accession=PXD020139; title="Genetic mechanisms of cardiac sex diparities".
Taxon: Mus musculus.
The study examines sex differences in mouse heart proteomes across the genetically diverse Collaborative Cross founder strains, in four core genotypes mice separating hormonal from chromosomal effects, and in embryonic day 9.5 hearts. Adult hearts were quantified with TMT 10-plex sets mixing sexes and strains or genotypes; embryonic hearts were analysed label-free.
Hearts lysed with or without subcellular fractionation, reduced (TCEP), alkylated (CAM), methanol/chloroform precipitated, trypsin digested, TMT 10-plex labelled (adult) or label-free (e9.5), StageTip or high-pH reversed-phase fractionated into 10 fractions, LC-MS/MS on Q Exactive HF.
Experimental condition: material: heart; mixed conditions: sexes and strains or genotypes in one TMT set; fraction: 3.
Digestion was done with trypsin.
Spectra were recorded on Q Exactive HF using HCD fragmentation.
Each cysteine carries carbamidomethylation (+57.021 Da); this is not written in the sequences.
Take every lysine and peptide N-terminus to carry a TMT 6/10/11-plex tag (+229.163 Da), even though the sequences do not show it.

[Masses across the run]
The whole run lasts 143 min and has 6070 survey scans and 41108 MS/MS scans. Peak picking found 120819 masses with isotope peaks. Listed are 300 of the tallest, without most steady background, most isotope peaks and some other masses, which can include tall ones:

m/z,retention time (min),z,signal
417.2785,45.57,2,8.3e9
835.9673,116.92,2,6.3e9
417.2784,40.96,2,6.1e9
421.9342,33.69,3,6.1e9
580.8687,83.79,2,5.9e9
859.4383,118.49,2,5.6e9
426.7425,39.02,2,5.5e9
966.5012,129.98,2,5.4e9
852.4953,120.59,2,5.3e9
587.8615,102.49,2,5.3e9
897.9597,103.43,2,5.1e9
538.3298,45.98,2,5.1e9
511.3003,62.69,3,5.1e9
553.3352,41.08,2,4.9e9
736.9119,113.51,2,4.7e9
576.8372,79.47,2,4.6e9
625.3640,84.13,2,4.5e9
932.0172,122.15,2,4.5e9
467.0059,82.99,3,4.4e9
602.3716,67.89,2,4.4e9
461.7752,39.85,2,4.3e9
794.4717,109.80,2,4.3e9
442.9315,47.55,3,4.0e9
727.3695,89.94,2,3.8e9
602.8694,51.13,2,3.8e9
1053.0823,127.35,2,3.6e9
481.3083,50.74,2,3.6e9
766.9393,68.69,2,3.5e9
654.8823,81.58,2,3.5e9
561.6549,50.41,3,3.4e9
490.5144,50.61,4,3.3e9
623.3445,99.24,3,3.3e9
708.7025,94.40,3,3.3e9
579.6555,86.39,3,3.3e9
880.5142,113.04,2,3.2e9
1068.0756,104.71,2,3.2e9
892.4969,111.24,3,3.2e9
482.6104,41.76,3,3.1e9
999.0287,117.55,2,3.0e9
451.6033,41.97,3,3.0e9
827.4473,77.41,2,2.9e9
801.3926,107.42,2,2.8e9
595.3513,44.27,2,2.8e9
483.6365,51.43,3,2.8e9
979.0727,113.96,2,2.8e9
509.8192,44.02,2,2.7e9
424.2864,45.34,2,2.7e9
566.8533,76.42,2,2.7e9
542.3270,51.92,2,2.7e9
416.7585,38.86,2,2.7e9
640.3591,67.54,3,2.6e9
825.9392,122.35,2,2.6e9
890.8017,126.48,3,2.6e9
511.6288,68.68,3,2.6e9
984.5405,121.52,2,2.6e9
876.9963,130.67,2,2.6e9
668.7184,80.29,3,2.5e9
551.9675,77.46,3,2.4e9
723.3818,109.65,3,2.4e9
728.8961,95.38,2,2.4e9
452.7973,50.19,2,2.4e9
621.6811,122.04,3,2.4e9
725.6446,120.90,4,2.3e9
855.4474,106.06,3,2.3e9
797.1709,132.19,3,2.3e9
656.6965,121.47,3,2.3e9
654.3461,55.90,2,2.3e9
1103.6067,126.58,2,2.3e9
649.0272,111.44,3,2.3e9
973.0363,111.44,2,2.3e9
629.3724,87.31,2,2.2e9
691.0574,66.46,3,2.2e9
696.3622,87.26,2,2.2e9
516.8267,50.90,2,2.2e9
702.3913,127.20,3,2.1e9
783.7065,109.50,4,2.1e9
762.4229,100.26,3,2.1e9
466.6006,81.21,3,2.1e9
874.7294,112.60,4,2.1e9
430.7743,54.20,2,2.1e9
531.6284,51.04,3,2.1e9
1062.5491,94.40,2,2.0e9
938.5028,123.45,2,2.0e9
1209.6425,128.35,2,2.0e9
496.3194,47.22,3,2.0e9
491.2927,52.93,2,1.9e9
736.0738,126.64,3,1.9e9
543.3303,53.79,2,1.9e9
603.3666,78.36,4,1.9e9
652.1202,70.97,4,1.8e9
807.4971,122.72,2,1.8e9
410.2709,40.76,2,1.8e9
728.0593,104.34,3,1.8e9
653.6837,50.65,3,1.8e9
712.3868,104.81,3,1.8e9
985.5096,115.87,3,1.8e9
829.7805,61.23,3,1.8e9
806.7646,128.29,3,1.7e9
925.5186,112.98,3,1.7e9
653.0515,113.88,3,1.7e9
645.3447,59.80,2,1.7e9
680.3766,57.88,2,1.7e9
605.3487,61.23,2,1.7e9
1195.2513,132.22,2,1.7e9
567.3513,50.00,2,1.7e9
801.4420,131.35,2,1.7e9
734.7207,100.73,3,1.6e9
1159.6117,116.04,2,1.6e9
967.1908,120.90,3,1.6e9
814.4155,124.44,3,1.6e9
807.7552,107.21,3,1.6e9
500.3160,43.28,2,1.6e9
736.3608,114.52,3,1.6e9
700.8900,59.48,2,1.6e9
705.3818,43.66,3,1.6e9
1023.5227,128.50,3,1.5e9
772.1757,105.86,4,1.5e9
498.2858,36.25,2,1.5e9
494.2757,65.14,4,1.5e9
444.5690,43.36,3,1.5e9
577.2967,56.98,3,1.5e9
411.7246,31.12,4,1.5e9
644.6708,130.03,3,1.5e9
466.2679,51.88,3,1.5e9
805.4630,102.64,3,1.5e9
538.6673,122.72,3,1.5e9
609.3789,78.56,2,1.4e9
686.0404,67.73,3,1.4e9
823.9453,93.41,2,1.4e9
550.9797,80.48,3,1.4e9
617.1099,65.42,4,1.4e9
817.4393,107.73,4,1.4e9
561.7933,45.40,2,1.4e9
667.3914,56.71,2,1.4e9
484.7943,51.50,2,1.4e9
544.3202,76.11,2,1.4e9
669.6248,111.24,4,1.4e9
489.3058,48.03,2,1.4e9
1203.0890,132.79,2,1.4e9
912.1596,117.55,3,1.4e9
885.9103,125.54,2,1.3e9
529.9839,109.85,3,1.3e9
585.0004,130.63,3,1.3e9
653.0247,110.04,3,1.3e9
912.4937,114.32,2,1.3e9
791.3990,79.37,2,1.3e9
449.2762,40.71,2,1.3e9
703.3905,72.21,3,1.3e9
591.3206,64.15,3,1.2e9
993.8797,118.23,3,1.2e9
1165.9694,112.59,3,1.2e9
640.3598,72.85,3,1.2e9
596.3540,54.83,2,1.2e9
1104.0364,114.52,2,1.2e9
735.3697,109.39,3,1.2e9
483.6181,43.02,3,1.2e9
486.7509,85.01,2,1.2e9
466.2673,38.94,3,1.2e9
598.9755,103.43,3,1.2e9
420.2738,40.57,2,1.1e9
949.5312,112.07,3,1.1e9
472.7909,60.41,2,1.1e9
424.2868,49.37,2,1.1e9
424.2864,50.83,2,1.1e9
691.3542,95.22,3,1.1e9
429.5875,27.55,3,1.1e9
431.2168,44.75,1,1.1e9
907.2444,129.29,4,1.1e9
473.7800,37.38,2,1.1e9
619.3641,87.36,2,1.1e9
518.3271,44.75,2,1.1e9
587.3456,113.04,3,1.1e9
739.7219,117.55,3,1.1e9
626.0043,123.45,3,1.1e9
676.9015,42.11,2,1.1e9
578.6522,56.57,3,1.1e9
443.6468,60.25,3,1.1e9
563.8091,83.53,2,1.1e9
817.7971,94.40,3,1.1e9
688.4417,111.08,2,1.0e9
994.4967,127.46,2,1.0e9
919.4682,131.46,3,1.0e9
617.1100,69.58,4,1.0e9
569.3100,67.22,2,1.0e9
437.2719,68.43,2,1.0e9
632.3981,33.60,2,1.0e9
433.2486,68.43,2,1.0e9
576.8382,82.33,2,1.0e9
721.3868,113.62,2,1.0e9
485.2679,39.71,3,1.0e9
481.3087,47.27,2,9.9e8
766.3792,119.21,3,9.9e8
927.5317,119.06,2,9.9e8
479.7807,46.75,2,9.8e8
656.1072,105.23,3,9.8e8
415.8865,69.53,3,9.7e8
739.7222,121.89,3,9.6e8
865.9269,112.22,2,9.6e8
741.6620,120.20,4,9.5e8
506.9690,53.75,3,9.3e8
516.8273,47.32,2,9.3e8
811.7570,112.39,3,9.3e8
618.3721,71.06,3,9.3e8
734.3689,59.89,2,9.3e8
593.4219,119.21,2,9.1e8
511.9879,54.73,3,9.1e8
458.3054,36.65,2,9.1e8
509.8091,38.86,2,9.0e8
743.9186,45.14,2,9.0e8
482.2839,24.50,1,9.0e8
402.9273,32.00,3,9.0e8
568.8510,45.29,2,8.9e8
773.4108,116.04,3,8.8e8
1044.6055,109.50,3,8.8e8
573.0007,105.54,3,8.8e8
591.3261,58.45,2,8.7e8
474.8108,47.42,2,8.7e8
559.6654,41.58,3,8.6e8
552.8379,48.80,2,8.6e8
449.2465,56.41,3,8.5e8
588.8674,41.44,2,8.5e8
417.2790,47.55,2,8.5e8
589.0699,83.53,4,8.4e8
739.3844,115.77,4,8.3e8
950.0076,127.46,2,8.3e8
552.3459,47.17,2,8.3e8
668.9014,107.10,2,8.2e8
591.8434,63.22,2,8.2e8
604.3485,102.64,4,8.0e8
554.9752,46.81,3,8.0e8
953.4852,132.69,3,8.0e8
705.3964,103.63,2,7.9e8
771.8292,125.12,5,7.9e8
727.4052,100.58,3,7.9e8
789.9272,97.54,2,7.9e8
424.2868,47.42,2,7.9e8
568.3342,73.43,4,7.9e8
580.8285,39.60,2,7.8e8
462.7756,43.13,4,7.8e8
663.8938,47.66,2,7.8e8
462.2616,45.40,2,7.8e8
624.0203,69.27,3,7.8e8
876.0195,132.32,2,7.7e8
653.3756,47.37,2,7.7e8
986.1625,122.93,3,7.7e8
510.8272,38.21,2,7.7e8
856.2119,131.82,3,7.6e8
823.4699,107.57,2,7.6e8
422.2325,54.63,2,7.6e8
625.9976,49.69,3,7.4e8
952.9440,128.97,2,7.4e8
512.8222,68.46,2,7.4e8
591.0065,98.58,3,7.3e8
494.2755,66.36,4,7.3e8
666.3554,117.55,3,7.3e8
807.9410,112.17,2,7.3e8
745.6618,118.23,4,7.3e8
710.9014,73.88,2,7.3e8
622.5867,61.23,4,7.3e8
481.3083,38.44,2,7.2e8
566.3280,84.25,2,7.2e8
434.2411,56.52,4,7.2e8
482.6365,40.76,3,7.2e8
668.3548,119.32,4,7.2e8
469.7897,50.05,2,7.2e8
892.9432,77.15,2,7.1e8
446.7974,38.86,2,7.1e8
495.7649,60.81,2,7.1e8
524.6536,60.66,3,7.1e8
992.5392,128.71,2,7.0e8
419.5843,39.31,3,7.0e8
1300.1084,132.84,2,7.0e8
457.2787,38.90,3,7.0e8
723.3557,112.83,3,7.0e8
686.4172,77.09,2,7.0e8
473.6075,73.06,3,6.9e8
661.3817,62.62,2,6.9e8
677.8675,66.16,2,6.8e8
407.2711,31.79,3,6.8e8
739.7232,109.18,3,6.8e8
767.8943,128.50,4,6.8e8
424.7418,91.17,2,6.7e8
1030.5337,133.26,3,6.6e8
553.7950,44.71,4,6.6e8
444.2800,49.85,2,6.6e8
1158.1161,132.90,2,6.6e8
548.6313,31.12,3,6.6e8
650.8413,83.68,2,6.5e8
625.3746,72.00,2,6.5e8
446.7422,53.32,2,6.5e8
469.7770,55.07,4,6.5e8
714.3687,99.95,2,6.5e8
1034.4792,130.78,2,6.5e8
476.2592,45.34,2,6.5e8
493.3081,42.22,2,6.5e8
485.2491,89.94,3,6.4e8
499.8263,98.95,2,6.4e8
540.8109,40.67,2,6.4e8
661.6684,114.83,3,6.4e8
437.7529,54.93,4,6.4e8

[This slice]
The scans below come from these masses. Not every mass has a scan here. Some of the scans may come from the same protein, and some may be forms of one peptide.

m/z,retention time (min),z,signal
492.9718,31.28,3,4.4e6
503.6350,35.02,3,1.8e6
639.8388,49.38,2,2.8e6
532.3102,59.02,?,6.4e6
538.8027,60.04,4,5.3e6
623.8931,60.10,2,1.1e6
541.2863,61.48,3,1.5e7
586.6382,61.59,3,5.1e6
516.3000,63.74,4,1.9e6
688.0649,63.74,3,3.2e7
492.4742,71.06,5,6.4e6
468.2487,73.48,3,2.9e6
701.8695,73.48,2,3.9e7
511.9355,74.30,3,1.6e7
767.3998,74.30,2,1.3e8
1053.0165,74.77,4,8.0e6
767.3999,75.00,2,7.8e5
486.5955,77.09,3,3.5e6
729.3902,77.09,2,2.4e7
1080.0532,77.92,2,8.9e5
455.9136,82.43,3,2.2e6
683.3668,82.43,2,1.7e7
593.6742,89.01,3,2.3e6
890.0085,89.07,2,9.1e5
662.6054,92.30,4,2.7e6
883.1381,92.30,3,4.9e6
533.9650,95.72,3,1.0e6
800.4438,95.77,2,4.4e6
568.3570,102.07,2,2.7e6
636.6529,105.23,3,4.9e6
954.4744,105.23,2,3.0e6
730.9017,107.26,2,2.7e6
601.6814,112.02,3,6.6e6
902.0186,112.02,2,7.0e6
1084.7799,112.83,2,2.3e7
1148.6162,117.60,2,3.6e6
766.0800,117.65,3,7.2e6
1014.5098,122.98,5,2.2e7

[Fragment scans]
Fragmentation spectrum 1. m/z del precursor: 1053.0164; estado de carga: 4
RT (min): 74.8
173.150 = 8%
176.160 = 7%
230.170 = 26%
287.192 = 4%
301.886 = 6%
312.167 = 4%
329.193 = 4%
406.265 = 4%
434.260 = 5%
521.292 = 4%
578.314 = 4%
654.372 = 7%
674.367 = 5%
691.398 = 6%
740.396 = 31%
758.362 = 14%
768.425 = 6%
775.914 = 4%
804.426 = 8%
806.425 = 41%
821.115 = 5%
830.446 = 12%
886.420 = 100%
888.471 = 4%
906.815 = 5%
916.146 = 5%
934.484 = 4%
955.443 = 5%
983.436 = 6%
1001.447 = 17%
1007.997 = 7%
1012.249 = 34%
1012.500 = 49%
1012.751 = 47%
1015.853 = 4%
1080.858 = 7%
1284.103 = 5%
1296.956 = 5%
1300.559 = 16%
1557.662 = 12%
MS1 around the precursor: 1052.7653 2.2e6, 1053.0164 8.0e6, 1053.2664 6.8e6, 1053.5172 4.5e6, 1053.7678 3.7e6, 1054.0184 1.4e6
Fragment ions: nothing assigned
ID: not identified

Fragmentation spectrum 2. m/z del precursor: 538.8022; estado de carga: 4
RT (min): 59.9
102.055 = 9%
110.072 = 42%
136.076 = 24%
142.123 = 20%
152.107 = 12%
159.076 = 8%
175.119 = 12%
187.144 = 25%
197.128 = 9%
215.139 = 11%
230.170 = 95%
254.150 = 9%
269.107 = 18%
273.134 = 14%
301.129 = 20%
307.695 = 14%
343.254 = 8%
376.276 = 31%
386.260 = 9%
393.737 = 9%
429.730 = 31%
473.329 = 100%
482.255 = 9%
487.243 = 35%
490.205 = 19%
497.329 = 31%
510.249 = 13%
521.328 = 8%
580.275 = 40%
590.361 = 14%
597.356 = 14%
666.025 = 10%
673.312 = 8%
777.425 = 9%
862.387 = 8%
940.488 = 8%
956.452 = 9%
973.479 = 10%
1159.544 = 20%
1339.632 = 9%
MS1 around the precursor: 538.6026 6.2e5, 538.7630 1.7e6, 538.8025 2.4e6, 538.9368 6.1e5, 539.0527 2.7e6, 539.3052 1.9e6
Fragment ions: 376.276: y1, 473.329: y2, 497.329: y4++, 590.361: y6++, 343.254: b1, 307.695: b3++, 429.730: b5++, 973.479: b6, 487.243: b6++, 1159.544: b8, 580.275: b8++, 597.356: b3-NH3, 956.452: b6-NH3, 521.328: internal-YK, 102.055: imm E, 136.076: imm Y, 230.170: cleaved tag
ID: LRDEDDADYKPK (prob. 0.99)

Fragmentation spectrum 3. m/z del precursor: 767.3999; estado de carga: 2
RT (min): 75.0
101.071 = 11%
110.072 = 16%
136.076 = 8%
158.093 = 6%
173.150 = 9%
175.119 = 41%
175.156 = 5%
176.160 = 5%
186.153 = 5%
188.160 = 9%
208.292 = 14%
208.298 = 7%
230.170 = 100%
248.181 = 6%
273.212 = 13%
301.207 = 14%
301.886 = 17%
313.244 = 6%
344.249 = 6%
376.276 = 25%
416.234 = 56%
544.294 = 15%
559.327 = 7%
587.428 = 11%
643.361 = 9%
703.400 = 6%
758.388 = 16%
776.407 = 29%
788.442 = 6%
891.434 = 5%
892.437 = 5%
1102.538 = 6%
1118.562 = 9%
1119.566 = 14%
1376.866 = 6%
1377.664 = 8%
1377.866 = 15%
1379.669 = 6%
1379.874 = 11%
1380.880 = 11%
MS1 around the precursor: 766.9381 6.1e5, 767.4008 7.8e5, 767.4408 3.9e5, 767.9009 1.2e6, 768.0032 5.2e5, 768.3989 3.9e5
Fragment ions: 175.119: y1, 776.407: y6, 891.434: y7, 1118.562: y9, 301.207: b1, 416.234: b2, 544.294: b3, 643.361: b4, 758.388: b5, 158.093: y1-NH3, 273.212: a1, 101.071: imm Q, 230.170: cleaved tag, 892.437: y7 iso1
ID: ADQVDTQQLMR (prob. 0.99)

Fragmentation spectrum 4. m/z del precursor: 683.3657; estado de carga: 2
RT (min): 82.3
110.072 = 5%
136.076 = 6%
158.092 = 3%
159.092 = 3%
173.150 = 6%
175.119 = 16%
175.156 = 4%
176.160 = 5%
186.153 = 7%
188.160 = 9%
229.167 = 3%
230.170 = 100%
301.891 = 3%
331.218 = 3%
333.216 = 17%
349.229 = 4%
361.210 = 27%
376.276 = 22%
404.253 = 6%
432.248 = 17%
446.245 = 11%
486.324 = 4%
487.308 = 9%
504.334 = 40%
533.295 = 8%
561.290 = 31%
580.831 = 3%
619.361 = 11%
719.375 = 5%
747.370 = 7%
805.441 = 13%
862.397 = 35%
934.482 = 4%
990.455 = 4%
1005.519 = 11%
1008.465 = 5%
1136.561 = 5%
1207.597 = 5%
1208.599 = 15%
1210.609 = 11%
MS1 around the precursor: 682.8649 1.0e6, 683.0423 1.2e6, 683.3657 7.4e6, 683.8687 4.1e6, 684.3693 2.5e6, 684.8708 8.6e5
Fragment ions: 376.276: y1, 504.334: y2, 619.361: y3, 805.441: y4, 934.482: y5, 1005.519: y6, 361.210: b1, 432.248: b2, 561.290: b3, 747.370: b4, 862.397: b5, 990.455: b6, 486.324: y2-H2O, 487.308: y2-NH3, 333.216: a1, 404.253: a2, 533.295: a3, 719.375: a4, 159.092: imm W, 230.170: cleaved tag
ID: MAEWDQK (prob. 0.99)

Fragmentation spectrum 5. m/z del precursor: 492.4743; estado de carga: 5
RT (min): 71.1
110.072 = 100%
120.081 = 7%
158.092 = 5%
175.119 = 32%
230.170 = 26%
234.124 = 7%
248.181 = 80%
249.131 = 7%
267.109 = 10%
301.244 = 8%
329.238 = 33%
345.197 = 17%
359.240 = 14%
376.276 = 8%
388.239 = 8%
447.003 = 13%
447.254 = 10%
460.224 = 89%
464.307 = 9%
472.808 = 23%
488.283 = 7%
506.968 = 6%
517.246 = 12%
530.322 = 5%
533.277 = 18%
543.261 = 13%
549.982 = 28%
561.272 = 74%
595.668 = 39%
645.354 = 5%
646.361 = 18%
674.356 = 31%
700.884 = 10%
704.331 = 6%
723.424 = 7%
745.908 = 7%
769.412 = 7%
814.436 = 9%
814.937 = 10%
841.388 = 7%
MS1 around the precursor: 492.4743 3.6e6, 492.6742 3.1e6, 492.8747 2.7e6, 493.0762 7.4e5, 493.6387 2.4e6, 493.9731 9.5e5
Fragment ions: nothing assigned
ID: unidentified

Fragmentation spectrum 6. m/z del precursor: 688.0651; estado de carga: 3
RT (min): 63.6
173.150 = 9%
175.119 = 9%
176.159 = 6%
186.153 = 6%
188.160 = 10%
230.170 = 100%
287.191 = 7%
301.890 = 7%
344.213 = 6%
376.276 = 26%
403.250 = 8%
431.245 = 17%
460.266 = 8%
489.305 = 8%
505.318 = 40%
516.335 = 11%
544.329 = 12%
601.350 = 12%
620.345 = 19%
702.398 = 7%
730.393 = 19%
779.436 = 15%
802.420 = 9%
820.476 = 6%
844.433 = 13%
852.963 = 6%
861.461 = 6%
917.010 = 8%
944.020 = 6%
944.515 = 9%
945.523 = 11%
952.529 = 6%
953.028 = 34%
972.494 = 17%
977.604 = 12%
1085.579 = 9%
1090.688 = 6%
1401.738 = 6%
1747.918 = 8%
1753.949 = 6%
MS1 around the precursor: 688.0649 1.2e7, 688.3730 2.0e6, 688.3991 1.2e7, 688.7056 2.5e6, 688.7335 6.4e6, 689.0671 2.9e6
Fragment ions: 376.276: y1, 505.318: y2, 620.345: y3, 977.604: y4, 489.305: y4++, 1090.688: y5, 287.191: b1, 344.213: b2, 431.245: b3, 544.329: b4, 601.350: b5, 730.393: b6, 844.433: b7, 972.494: b8, 1085.579: b9, 779.436: b11++, 403.250: a3, 516.335: a4, 702.398: a6, 230.170: cleaved tag
ID: GGSLGENQIKDEK (prob. 0.99)

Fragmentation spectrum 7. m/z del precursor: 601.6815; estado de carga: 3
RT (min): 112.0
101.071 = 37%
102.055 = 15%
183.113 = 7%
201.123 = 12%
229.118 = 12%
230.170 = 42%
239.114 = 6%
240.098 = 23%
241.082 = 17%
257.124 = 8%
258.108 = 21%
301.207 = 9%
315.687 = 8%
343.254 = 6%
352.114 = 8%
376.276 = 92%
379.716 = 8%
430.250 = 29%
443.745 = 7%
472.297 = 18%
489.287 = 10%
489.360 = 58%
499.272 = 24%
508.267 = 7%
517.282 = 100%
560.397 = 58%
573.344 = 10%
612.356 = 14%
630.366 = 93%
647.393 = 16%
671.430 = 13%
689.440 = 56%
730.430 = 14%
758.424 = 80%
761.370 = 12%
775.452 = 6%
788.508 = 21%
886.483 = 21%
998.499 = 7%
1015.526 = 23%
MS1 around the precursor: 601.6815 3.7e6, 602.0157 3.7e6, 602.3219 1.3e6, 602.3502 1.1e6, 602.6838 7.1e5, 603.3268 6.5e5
Fragment ions: 376.276: y1, 489.360: y2, 560.397: y3, 689.440: y4, 788.508: y5, 301.207: b1, 430.250: b2, 517.282: b3, 630.366: b4, 758.424: b5, 886.483: b6, 1015.526: b7, 671.430: y4-H2O, 499.272: b3-H2O, 612.356: b4-H2O, 998.499: b7-NH3, 489.287: a3, 730.430: a5, 183.113: internal-SL-H2O, 201.123: internal-SL, 229.118: internal-EV, 240.098: internal-QE-H2O, 257.124: internal-QQ, 258.108: internal-QE, 101.071: imm Q, 102.055: imm E, 230.170: cleaved tag
ID: AESLQQEVEALK (prob. 0.99)

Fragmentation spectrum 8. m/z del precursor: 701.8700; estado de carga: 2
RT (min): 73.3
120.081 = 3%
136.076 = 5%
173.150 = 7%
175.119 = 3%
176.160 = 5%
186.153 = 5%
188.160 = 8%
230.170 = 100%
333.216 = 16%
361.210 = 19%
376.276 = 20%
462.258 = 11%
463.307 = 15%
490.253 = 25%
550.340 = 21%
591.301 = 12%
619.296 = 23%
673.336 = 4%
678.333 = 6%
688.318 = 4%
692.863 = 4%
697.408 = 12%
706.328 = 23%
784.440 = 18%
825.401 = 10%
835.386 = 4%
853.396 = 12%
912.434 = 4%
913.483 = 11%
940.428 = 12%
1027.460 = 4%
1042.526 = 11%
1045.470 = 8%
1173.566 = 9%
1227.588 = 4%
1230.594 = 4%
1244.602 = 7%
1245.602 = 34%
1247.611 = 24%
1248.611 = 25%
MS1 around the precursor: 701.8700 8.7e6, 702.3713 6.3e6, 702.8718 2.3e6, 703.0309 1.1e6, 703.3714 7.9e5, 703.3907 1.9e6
Fragment ions: 376.276: y1, 463.307: y2, 550.340: y3, 697.408: y4, 784.440: y5, 913.483: y6, 1042.526: y7, 361.210: b1, 490.253: b2, 619.296: b3, 706.328: b4, 853.396: b5, 940.428: b6, 1027.460: b7, 688.318: b4-H2O, 835.386: b5-H2O, 333.216: a1, 462.258: a2, 591.301: a3, 678.333: a4, 825.401: a5, 912.434: a6, 692.863: prec-H2O++, 120.081: imm F, 230.170: cleaved tag
ID: MEESFSSK (prob. 0.99)

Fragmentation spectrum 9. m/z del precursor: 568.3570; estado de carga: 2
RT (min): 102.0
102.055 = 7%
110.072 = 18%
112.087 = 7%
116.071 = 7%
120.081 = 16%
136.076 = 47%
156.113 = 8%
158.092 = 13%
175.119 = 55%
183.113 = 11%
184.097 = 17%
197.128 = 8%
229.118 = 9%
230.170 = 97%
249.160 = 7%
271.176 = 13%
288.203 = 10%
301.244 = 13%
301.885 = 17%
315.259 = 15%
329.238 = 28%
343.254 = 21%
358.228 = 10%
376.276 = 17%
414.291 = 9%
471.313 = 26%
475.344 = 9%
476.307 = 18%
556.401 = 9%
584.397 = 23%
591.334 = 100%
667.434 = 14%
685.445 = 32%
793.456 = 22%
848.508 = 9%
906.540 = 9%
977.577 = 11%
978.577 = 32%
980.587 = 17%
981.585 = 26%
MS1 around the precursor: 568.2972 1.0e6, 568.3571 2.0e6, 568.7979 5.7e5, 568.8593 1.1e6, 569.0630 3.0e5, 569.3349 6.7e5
Fragment ions: 175.119: y1, 288.203: y2, 793.456: y7, 343.254: b1, 414.291: b2, 471.313: b3, 584.397: b4, 685.445: b5, 848.508: b6, 158.092: y1-NH3, 271.176: y2-NH3, 667.434: b5-H2O, 315.259: a1, 556.401: a4, 112.087: imm R-NH3, 136.076: imm Y, 230.170: cleaved tag
ID: LAGITYLR (prob. 0.99)

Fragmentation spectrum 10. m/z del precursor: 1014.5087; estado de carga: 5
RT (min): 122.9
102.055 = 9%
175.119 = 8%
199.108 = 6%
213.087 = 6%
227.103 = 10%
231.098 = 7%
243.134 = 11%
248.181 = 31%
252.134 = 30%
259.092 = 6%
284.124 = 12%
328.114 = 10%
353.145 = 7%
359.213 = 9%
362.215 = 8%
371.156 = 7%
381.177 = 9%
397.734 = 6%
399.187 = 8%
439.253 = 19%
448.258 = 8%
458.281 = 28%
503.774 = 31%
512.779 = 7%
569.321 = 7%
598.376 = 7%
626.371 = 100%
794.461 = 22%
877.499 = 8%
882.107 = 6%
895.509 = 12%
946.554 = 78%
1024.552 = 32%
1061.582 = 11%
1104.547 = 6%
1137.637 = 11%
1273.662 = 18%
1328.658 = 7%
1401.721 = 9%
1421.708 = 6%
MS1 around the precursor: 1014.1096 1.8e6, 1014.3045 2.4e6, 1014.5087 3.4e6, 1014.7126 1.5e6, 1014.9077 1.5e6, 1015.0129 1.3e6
Fragment ions: nothing assigned
ID: no reliable match

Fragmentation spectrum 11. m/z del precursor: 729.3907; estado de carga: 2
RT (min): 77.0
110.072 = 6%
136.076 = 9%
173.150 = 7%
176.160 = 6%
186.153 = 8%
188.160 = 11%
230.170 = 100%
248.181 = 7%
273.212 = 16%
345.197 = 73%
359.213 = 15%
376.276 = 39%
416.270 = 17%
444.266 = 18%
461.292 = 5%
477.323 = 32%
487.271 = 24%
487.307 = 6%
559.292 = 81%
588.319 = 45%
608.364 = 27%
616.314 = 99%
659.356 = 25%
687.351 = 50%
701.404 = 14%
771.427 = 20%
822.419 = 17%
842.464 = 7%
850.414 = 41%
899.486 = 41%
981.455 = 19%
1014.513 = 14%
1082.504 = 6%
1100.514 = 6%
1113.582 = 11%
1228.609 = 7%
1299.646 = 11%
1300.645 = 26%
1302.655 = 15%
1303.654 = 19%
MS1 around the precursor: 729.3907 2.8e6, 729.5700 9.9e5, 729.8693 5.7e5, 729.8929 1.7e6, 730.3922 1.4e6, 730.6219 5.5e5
Fragment ions: 376.276: y1, 477.323: y2, 608.364: y3, 771.427: y4, 842.464: y5, 899.486: y6, 1014.513: y7, 1113.582: y8, 345.197: b1, 444.266: b2, 559.292: b3, 616.314: b4, 687.351: b5, 850.414: b6, 981.455: b7, 1082.504: b8, 416.270: a2, 588.319: a4, 659.356: a5, 822.419: a6, 136.076: imm Y, 230.170: cleaved tag
ID: DVDGAYMTK (prob. 0.99)

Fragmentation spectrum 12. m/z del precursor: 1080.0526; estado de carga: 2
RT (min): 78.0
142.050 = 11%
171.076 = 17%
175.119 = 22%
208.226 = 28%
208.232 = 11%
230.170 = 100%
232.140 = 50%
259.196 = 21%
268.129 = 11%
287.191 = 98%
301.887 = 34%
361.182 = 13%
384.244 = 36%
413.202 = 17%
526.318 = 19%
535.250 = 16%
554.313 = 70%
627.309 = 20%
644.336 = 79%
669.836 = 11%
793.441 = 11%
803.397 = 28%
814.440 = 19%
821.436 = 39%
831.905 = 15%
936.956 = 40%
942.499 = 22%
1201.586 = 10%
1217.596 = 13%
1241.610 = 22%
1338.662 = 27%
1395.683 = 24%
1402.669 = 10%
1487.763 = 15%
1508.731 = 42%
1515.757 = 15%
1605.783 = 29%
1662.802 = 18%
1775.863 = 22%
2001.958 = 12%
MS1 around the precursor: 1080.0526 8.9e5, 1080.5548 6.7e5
Fragment ions: 175.119: y1, 232.140: y2, 361.182: y3, 644.336: y6, 814.440: y8, 942.499: y9, 1241.610: y12, 1338.662: y13, 669.836: y13++, 1395.683: y14, 1508.731: y15, 1605.783: y16, 803.397: y16++, 1662.802: y17, 831.905: y17++, 1775.863: y18, 936.956: y19++, 287.191: b1, 384.244: b2, 554.313: b4, 821.436: b7, 1217.596: b11, 1402.669: b13, 1515.757: b14, 627.309: y6-NH3, 259.196: a1, 526.318: a4, 793.441: a7, 1487.763: a14, 171.076: internal-P(+15.99)G, 268.129: internal-PP(+15.99)G, 413.202: internal-P(+15.99)GIE, 535.250: internal-PP(+15.99)GPP(+15.99)G, 230.170: cleaved tag
ID: GPP(+15.99)GPP(+15.99)GPP(+15.99)GEQGLP(+15.99)GIEGR (prob. 0.75) or anything else (prob. 0.25)

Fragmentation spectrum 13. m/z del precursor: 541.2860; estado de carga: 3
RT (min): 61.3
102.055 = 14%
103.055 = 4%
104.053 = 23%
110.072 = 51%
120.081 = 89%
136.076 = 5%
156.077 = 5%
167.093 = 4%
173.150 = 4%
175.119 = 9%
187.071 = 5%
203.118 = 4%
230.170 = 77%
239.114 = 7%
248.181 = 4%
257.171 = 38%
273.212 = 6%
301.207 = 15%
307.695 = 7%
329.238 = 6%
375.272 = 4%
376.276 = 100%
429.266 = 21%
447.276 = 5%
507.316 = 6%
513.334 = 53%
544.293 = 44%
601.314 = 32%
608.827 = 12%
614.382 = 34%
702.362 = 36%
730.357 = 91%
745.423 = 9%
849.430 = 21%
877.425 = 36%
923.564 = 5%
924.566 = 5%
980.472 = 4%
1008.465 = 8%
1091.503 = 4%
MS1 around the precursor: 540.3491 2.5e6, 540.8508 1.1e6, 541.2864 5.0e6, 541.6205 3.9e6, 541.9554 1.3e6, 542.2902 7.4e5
Fragment ions: 376.276: y1, 513.334: y2, 257.171: y2++, 614.382: y3, 307.695: y3++, 745.423: y4, 301.207: b1, 429.266: b2, 544.293: b3, 601.314: b4, 730.357: b5, 877.425: b6, 1008.465: b7, 1091.503: b8-H2O, 273.212: a1, 702.362: a5, 849.430: a6, 980.472: a7, 187.071: internal-GE, 239.114: internal-TH, 102.055: imm E, 104.053: imm M, 110.072: imm H, 120.081: imm F, 230.170: cleaved tag
ID: AQN(+0.98)GEFMTHK (prob. 0.99)

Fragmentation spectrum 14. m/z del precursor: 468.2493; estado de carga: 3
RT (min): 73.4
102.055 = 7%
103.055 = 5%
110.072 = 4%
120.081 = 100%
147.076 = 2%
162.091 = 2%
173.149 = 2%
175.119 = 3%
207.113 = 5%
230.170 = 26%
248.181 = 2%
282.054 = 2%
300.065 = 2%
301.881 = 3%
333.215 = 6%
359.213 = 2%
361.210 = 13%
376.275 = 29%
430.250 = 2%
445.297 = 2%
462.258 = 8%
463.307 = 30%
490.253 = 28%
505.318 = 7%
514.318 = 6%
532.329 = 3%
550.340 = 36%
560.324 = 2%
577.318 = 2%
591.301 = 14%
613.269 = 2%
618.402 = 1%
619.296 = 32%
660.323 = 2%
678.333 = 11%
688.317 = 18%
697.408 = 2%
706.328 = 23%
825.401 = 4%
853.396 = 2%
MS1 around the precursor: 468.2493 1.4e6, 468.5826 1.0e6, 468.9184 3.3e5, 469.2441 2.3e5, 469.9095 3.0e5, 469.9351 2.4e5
The same neutral mass as scan 8, in a different charge state and at about the same time. Recurring here: scan 8's b2, b3, b4, b5, y1, y2, y3 and y4.
Fragment ions: 376.275: y1, 463.307: y2, 550.340: y3, 697.408: y4, 361.210: b1, 490.253: b2, 619.296: b3, 706.328: b4, 853.396: b5, 445.297: y2-H2O, 532.329: y3-H2O, 688.317: b4-H2O, 333.215: a1, 462.258: a2, 591.301: a3, 678.333: a4, 825.401: a5, 102.055: imm E, 120.081: imm F, 230.170: cleaved tag
ID: MEESFSSK (prob. 0.99)

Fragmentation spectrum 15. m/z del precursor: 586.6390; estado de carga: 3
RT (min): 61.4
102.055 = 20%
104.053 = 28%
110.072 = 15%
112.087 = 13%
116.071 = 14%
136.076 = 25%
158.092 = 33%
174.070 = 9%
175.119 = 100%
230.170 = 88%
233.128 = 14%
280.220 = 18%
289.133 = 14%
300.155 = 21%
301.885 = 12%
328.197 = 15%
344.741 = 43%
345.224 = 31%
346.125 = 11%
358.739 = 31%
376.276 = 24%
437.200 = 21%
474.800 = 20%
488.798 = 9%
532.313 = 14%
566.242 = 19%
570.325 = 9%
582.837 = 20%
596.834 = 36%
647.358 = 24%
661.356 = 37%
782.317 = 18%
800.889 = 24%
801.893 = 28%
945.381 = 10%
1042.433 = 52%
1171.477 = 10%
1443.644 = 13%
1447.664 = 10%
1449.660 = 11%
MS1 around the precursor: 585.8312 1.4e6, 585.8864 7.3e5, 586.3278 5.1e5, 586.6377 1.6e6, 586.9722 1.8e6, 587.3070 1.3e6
Fragment ions: 175.119: y1, 437.200: y3, 566.242: y4, 782.317: y6, 945.381: y7, 1042.433: y8, 1171.477: y9, 358.739: b2++, 488.798: b4++, 532.313: b5++, 596.834: b6++, 661.356: b7++, 158.092: y1-NH3, 289.133: y2-NH3, 346.125: internal-SEE, 102.055: imm E, 104.053: imm M, 112.087: imm R-NH3, 136.076: imm Y, 230.170: cleaved tag
ID: KEPYSEEMMR (prob. 0.99)

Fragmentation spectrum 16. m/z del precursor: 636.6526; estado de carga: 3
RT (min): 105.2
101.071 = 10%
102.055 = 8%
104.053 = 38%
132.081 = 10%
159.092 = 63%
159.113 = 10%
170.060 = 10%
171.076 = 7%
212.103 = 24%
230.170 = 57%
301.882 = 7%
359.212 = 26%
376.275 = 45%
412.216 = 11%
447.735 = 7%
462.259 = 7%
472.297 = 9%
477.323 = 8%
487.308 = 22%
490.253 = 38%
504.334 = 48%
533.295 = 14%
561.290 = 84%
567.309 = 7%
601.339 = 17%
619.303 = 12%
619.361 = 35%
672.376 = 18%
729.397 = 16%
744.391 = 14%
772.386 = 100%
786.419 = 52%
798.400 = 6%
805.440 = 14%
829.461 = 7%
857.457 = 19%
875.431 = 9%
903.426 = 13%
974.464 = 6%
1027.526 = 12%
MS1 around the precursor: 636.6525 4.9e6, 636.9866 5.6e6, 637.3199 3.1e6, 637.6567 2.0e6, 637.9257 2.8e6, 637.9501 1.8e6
Relative to scan 4, the neutral mass is about 542.22 Da heavier. Recurring here: scan 4's y1, y2, y3 and y4. Moved by the same mass: scan 4's b1 to 903.426 (b6 here), b2 to 974.464 (b7 here).
Fragment ions: 376.275: y1, 504.334: y2, 619.361: y3, 805.440: y4, 359.212: b1, 490.253: b2, 561.290: b3, 772.386: b5, 903.426: b6, 974.464: b7, 487.308: y2-NH3, 462.259: a2, 533.295: a3, 744.391: a5, 875.431: a6, 212.103: internal-PN, 101.071: imm Q, 102.055: imm E, 104.053: imm M, 159.092: imm W, 230.170: cleaved tag
ID: EMAPNMAEWDQK (prob. 0.99)

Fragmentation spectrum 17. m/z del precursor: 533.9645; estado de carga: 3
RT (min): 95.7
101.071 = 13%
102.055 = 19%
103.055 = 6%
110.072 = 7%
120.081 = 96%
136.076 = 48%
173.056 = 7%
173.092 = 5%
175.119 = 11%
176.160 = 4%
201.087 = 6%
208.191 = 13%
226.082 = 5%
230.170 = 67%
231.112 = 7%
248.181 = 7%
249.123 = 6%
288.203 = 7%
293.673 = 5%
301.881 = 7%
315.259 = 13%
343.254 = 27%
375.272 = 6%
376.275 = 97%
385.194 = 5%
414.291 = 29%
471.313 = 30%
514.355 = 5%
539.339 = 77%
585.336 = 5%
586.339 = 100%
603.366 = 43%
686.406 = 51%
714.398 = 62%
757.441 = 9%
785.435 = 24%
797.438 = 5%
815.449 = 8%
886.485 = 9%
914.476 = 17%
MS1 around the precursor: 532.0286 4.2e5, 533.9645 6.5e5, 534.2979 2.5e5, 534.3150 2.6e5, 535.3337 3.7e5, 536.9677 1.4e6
Fragment ions: 376.275: y1, 539.339: y2, 686.406: y3, 815.449: y4, 886.485: y5, 343.254: b1, 414.291: b2, 471.313: b3, 586.339: b4, 714.398: b5, 785.435: b6, 914.476: b7, 797.438: y4-H2O, 315.259: a1, 757.441: a6, 173.056: internal-GD, 173.092: internal-AE-CO, 201.087: internal-AE, 101.071: imm Q, 102.055: imm E, 120.081: imm F, 136.076: imm Y, 230.170: cleaved tag
ID: LAGDQAEFYK (prob. 0.99)

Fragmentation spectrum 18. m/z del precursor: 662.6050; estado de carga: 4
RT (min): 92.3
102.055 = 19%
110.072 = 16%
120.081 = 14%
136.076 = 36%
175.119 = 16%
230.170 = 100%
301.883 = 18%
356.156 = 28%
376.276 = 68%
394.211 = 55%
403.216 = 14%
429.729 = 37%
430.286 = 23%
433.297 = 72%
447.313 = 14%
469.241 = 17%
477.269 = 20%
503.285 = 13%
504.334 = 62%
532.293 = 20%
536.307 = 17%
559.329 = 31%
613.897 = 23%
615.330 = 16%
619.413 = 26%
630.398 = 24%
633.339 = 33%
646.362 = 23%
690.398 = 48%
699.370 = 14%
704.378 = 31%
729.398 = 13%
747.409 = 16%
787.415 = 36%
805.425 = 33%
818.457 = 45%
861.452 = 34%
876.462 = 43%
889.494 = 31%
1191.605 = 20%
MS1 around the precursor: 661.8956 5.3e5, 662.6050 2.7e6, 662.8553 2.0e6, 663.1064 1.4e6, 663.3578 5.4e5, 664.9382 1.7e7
Fragment ions: 376.276: y1, 433.297: y2, 504.334: y3, 690.398: y5, 818.457: y7, 889.494: y8, 532.293: b4, 633.339: b5, 704.378: b6, 805.425: b7, 876.462: b8, 1191.605: b11, 615.330: b5-H2O, 787.415: b7-H2O, 356.156: internal-PSGN, 469.241: internal-PSGNL, 102.055: imm E, 230.170: cleaved tag
ID: SGASTATAVTDVPSGNLAGAGEAGK (prob. 0.99)

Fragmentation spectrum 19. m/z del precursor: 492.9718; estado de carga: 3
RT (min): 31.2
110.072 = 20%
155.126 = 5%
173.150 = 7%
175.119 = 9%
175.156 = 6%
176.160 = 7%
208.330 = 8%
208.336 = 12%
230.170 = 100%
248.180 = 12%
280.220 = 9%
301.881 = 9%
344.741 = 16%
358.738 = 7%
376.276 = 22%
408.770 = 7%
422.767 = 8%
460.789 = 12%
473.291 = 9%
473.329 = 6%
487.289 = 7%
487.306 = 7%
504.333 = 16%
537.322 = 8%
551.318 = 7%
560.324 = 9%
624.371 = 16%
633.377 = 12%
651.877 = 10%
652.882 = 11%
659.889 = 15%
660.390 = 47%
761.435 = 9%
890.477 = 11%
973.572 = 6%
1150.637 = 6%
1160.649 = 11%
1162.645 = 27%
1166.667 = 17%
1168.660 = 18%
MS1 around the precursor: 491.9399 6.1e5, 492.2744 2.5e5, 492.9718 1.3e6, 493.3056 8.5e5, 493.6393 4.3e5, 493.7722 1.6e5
Fragment ions: 376.276: y1, 504.333: y3, 633.377: y4, 761.435: y5, 358.738: b2++, 422.767: b3++, 973.572: b4, 487.289: b4++, 551.318: b6++, 487.306: y3-NH3, 230.170: cleaved tag
ID: EKQEAGK (prob. 0.85) or AKEGEQK (prob. 0.05)

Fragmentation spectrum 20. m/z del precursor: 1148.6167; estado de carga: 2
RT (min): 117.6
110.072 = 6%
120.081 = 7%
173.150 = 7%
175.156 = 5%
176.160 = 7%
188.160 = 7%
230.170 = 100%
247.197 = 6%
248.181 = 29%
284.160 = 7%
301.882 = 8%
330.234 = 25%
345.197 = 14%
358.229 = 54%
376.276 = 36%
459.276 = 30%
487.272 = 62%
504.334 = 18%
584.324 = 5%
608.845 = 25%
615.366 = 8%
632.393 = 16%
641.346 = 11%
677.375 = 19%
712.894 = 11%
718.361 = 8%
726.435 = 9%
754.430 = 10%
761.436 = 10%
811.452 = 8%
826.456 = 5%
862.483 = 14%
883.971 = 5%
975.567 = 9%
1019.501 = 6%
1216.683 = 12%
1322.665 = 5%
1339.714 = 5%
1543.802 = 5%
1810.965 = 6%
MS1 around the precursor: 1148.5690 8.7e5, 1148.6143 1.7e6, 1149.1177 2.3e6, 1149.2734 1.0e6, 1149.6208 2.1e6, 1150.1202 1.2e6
Fragment ions: 376.276: y1, 504.334: y2, 632.393: y3, 761.436: y4, 862.483: y5, 975.567: y6, 358.229: b1, 487.272: b2, 584.324: b3, 641.346: b4, 754.430: b5, 811.452: b6, 615.366: y3-NH3, 330.234: a1, 459.276: a2, 726.435: a5, 120.081: imm F, 230.170: cleaved tag
ID: QEPGLGFSFELTEQQK (prob. 0.99)

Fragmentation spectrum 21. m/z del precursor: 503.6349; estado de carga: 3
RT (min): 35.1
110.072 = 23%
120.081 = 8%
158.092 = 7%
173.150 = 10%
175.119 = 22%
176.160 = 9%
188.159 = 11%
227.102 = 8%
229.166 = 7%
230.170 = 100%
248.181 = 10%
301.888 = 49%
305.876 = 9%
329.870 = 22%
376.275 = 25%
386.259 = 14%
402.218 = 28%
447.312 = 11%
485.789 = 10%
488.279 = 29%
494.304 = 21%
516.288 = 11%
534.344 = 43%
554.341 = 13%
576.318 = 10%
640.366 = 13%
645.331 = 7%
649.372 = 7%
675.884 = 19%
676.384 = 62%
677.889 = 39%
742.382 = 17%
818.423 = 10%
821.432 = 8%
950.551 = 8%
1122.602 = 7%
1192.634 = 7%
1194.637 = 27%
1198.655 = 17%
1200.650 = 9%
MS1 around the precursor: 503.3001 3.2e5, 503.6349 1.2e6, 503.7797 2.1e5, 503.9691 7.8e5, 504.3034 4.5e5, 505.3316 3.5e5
Fragment ions: 376.275: y1, 447.312: y2, 534.344: y3, 649.372: y4, 554.341: y6++, 402.218: b2, 488.279: b5++, 230.170: cleaved tag
ID: GDTKN(+0.98)SAK (prob. 0.99)

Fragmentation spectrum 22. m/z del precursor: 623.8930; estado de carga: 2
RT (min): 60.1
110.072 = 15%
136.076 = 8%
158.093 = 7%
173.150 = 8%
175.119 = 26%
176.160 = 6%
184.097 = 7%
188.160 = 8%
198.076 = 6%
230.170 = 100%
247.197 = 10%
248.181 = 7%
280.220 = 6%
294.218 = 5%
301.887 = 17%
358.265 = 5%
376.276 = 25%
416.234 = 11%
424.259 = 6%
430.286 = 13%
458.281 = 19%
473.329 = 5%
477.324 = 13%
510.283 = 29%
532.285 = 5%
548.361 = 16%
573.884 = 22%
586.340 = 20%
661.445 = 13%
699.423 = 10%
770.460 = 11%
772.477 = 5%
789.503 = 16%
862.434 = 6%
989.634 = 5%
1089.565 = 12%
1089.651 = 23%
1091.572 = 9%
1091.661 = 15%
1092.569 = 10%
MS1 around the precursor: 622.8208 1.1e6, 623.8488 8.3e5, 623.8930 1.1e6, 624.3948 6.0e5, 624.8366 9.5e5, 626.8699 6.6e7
Fragment ions: nothing assigned
ID: unassigned

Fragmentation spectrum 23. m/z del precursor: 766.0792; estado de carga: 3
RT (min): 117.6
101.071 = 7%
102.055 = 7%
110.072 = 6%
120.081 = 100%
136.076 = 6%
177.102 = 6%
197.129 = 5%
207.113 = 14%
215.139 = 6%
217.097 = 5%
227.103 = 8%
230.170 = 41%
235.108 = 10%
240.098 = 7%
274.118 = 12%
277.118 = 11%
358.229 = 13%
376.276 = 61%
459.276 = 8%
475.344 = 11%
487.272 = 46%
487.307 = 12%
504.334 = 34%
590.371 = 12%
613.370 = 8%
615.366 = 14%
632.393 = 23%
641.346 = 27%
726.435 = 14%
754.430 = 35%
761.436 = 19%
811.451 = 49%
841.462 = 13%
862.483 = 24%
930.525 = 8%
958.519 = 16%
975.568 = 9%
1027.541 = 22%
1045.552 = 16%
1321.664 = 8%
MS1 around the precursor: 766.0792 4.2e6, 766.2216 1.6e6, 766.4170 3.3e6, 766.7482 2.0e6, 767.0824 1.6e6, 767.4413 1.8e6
Same neutral mass as scan 20, at another charge and at about the same time. The peaks in common include scan 20's b5, b6, y1, y2, y3, y4, y5 and y6.
Fragment ions: 376.276: y1, 504.334: y2, 632.393: y3, 761.436: y4, 862.483: y5, 975.568: y6, 358.229: b1, 487.272: b2, 641.346: b4, 754.430: b5, 811.451: b6, 958.519: b7, 1045.552: b8, 1321.664: b10, 487.307: y2-NH3, 615.366: y3-NH3, 1027.541: b8-H2O, 459.276: a2, 726.435: a5, 930.525: a7, 197.129: internal-LT-H2O, 207.113: internal-FS-CO, 215.139: internal-LT, 217.097: internal-FS-H2O, 227.103: internal-EP, 235.108: internal-FS, 277.118: internal-FE, 101.071: imm Q, 102.055: imm E, 120.081: imm F, 230.170: cleaved tag
ID: QEPGLGFSFELTEQQK (prob. 0.99)

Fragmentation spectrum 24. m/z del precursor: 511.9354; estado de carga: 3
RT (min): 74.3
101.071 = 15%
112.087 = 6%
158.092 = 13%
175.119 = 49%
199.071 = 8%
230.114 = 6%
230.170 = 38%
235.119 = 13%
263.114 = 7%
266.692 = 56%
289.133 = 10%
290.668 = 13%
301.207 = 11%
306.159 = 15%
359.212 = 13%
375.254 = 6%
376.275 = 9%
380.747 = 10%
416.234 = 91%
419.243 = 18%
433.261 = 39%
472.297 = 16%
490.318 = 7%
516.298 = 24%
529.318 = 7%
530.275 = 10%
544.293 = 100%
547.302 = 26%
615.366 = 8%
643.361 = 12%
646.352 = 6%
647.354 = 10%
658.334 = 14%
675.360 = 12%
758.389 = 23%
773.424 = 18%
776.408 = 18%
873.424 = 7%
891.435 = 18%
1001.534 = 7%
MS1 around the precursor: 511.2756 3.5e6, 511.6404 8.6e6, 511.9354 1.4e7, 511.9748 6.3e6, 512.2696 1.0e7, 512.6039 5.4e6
Same neutral mass as scan 3, at another charge. Shared peaks include that scan's b1, b2, b3, b4, b5, y1, y6 and y7.
Fragment ions: 175.119: y1, 306.159: y2, 419.243: y3, 547.302: y4, 675.360: y5, 776.408: y6, 891.435: y7, 301.207: b1, 416.234: b2, 544.293: b3, 643.361: b4, 758.389: b5, 158.092: y1-NH3, 289.133: y2-NH3, 530.275: y4-NH3, 658.334: y5-NH3, 873.424: y7-H2O, 516.298: a3, 615.366: a4, 230.114: internal-TQ, 101.071: imm Q, 112.087: imm R-NH3, 230.170: cleaved tag
ID: ADQVDTQQLMR (prob. 0.99)

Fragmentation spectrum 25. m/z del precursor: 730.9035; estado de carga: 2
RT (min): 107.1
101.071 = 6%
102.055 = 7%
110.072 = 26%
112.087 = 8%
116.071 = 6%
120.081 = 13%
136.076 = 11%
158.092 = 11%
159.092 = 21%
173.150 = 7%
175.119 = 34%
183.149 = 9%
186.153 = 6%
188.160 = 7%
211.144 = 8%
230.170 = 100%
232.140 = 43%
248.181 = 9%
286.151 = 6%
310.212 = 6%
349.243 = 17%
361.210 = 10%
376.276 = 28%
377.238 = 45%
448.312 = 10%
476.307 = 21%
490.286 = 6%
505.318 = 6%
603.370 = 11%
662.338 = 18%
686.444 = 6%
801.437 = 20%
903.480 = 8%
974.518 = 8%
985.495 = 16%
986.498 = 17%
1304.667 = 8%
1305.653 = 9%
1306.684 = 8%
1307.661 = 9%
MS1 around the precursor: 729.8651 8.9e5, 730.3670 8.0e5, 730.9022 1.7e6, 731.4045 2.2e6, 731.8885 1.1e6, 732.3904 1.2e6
Fragment ions: 175.119: y1, 232.140: y2, 985.495: y9, 377.238: b1, 476.307: b2, 686.444: b4, 158.092: y1-NH3, 349.243: a1, 448.312: a2, 310.212: internal-VPI, 102.055: imm E, 112.087: imm R-NH3, 120.081: imm F, 230.170: cleaved tag, 986.498: y9 iso1
ID: FVPIVAEEDGR (prob. 0.99)
Further peaks fit a co-eluting peptide: MVSDIAGAWQR [z=2] - 662.338: b4, 801.437: y7, 903.480: b7, 974.518: b8

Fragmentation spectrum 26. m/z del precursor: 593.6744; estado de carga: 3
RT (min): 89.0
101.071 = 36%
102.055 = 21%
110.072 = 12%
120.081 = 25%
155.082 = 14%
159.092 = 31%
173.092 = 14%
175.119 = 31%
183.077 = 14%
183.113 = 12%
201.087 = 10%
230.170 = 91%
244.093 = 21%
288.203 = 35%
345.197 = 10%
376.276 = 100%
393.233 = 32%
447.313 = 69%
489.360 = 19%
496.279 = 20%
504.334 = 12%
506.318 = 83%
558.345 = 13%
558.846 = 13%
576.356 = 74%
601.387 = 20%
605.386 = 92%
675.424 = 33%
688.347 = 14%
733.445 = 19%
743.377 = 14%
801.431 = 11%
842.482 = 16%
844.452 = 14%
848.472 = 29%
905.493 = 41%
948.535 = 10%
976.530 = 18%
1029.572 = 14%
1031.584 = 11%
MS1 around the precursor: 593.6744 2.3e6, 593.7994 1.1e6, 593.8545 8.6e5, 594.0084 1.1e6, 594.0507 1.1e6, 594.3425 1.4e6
Fragment ions: 376.276: y1, 447.313: y2, 576.356: y3, 675.424: y4, 393.233: b1, 506.318: b2, 605.386: b3, 733.445: b4, 848.472: b5, 905.493: b6, 976.530: b7, 558.345: y3-H2O, 948.535: a7, 173.092: internal-EA-CO, 183.077: internal-EA-H2O, 201.087: internal-EA, 244.093: internal-QD, 101.071: imm Q, 102.055: imm E, 230.170: cleaved tag
ID: YLVQDGAQVEAK (prob. 0.99)

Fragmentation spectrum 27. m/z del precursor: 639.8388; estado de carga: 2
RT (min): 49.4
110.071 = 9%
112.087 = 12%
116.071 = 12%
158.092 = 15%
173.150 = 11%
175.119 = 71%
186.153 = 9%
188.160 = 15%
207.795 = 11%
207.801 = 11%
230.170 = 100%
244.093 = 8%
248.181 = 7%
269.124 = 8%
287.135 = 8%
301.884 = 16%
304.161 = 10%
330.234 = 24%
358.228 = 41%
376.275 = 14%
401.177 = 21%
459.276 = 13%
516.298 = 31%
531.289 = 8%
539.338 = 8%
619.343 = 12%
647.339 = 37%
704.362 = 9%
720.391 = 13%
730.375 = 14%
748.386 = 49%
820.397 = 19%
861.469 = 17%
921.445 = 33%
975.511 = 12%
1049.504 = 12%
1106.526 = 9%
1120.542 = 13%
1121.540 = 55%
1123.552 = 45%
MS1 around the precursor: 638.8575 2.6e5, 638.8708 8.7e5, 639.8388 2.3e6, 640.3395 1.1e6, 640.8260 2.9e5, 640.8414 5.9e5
Fragment ions: 175.119: y1, 304.161: y2, 531.289: y4, 820.397: y7, 921.445: y8, 358.228: b1, 459.276: b2, 516.298: b3, 647.339: b4, 748.386: b5, 861.469: b6, 975.511: b7, 158.092: y1-NH3, 287.135: y2-NH3, 401.177: y3-NH3, 730.375: b5-H2O, 330.234: a1, 619.343: a4, 720.391: a5, 244.093: internal-NE, 112.087: imm R-NH3, 230.170: cleaved tag
ID: QTGMTLNER (prob. 0.99)

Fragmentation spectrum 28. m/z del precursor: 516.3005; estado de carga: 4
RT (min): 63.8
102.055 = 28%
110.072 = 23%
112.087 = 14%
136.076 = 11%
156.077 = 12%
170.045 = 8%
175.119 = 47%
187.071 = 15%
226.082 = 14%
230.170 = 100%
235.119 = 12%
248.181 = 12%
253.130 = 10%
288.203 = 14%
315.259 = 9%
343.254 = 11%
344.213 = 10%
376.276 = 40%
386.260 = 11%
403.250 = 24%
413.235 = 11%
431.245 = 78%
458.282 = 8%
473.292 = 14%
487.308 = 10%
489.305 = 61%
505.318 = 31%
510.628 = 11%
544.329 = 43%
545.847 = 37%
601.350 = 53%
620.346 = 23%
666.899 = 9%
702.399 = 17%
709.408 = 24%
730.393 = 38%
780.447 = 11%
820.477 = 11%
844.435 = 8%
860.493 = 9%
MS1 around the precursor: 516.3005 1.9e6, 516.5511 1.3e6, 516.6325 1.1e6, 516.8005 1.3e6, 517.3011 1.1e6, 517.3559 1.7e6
Same neutral mass as scan 6, in a different charge state and at about the same time. Recurring here: that scan's b4, b5, b6, b7, y1, y2, y3 and y4++.
Fragment ions: 376.276: y1, 505.318: y2, 620.346: y3, 489.305: y4++, 545.847: y5++, 666.899: y7++, 344.213: b2, 431.245: b3, 544.329: b4, 601.350: b5, 730.393: b6, 844.435: b7, 487.308: y2-H2O, 413.235: b3-H2O, 403.250: a3, 702.399: a6, 187.071: internal-GE, 473.292: internal-KD, 102.055: imm E, 230.170: cleaved tag
ID: GGSLGENQIKDEK (prob. 0.99)

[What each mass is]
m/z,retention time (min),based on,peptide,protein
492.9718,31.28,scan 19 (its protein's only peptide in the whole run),EKQEAGK,Plch1 (rests on one peptide)
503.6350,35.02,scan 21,GDTKN(+0.98)SAK,Denr
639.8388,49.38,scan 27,QTGMTLNER,Fyttd1
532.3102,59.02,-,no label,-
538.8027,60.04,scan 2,LRDEDDADYKPK,Top1
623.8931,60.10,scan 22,no label,-
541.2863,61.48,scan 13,AQN(+0.98)GEFMTHK,Cald1
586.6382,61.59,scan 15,KEPYSEEMMR,Tjp1
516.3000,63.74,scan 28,GGSLGENQIKDEK,Cald1
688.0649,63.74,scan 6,GGSLGENQIKDEK,Cald1
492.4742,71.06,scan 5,no label,-
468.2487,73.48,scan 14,MEESFSSK,Tmpo
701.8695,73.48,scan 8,MEESFSSK,Tmpo
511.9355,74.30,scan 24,ADQVDTQQLMR,Ehd4
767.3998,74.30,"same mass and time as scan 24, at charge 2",ADQVDTQQLMR,Ehd4
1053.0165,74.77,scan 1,no label,-
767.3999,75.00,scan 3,ADQVDTQQLMR,Ehd4
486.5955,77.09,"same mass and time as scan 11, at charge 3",DVDGAYMTK,"KRT1 of Homo sapiens (or a close relative), a contaminant"
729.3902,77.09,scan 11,DVDGAYMTK,"KRT1 of Homo sapiens (or a close relative), a contaminant"
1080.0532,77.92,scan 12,GPP(+15.99)GPP(+15.99)GPP(+15.99)GEQGLP(+15.99)GIEGR (uncertain),"Col5a3, if the peptide is right"
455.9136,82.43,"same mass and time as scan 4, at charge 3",MAEWDQK,Acad8
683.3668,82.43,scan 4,MAEWDQK,Acad8
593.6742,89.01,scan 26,YLVQDGAQVEAK,Ank3
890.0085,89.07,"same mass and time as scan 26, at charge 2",YLVQDGAQVEAK,Ank3
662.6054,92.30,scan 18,SGASTATAVTDVPSGNLAGAGEAGK,Coro1b
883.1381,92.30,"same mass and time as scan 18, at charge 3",SGASTATAVTDVPSGNLAGAGEAGK,Coro1b
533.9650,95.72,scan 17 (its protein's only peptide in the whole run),LAGDQAEFYK,Oxa1l (rests on one peptide)
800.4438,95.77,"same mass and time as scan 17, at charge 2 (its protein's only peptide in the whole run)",LAGDQAEFYK,Oxa1l (rests on one peptide)
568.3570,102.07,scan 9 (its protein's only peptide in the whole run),LAGITYLR,Pex10 (rests on one peptide)
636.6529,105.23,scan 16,EMAPNMAEWDQK,Acad8
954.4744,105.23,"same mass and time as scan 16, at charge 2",EMAPNMAEWDQK,Acad8
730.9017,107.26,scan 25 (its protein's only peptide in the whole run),FVPIVAEEDGR,Kcnj11 (rests on one peptide)
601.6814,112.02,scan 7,AESLQQEVEALK,Dctn1
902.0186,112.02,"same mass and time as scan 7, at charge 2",AESLQQEVEALK,Dctn1
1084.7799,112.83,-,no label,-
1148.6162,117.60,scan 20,QEPGLGFSFELTEQQK,Acadm
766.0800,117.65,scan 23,QEPGLGFSFELTEQQK,Acadm
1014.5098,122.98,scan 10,no label,-

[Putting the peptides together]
- Scans 4 and 16: 2 peptides of Isobutyryl-CoA dehydrogenase, mitochondrial (Acad8, Q9D7B6). These scans cover residues 57-68 of its 413 residues.
- Scans 6, 13 and 28: 2 peptides of Caldesmon 1 (Cald1, E9QA16). These scans cover residues 198-210 and 236-245 of its 536 residues.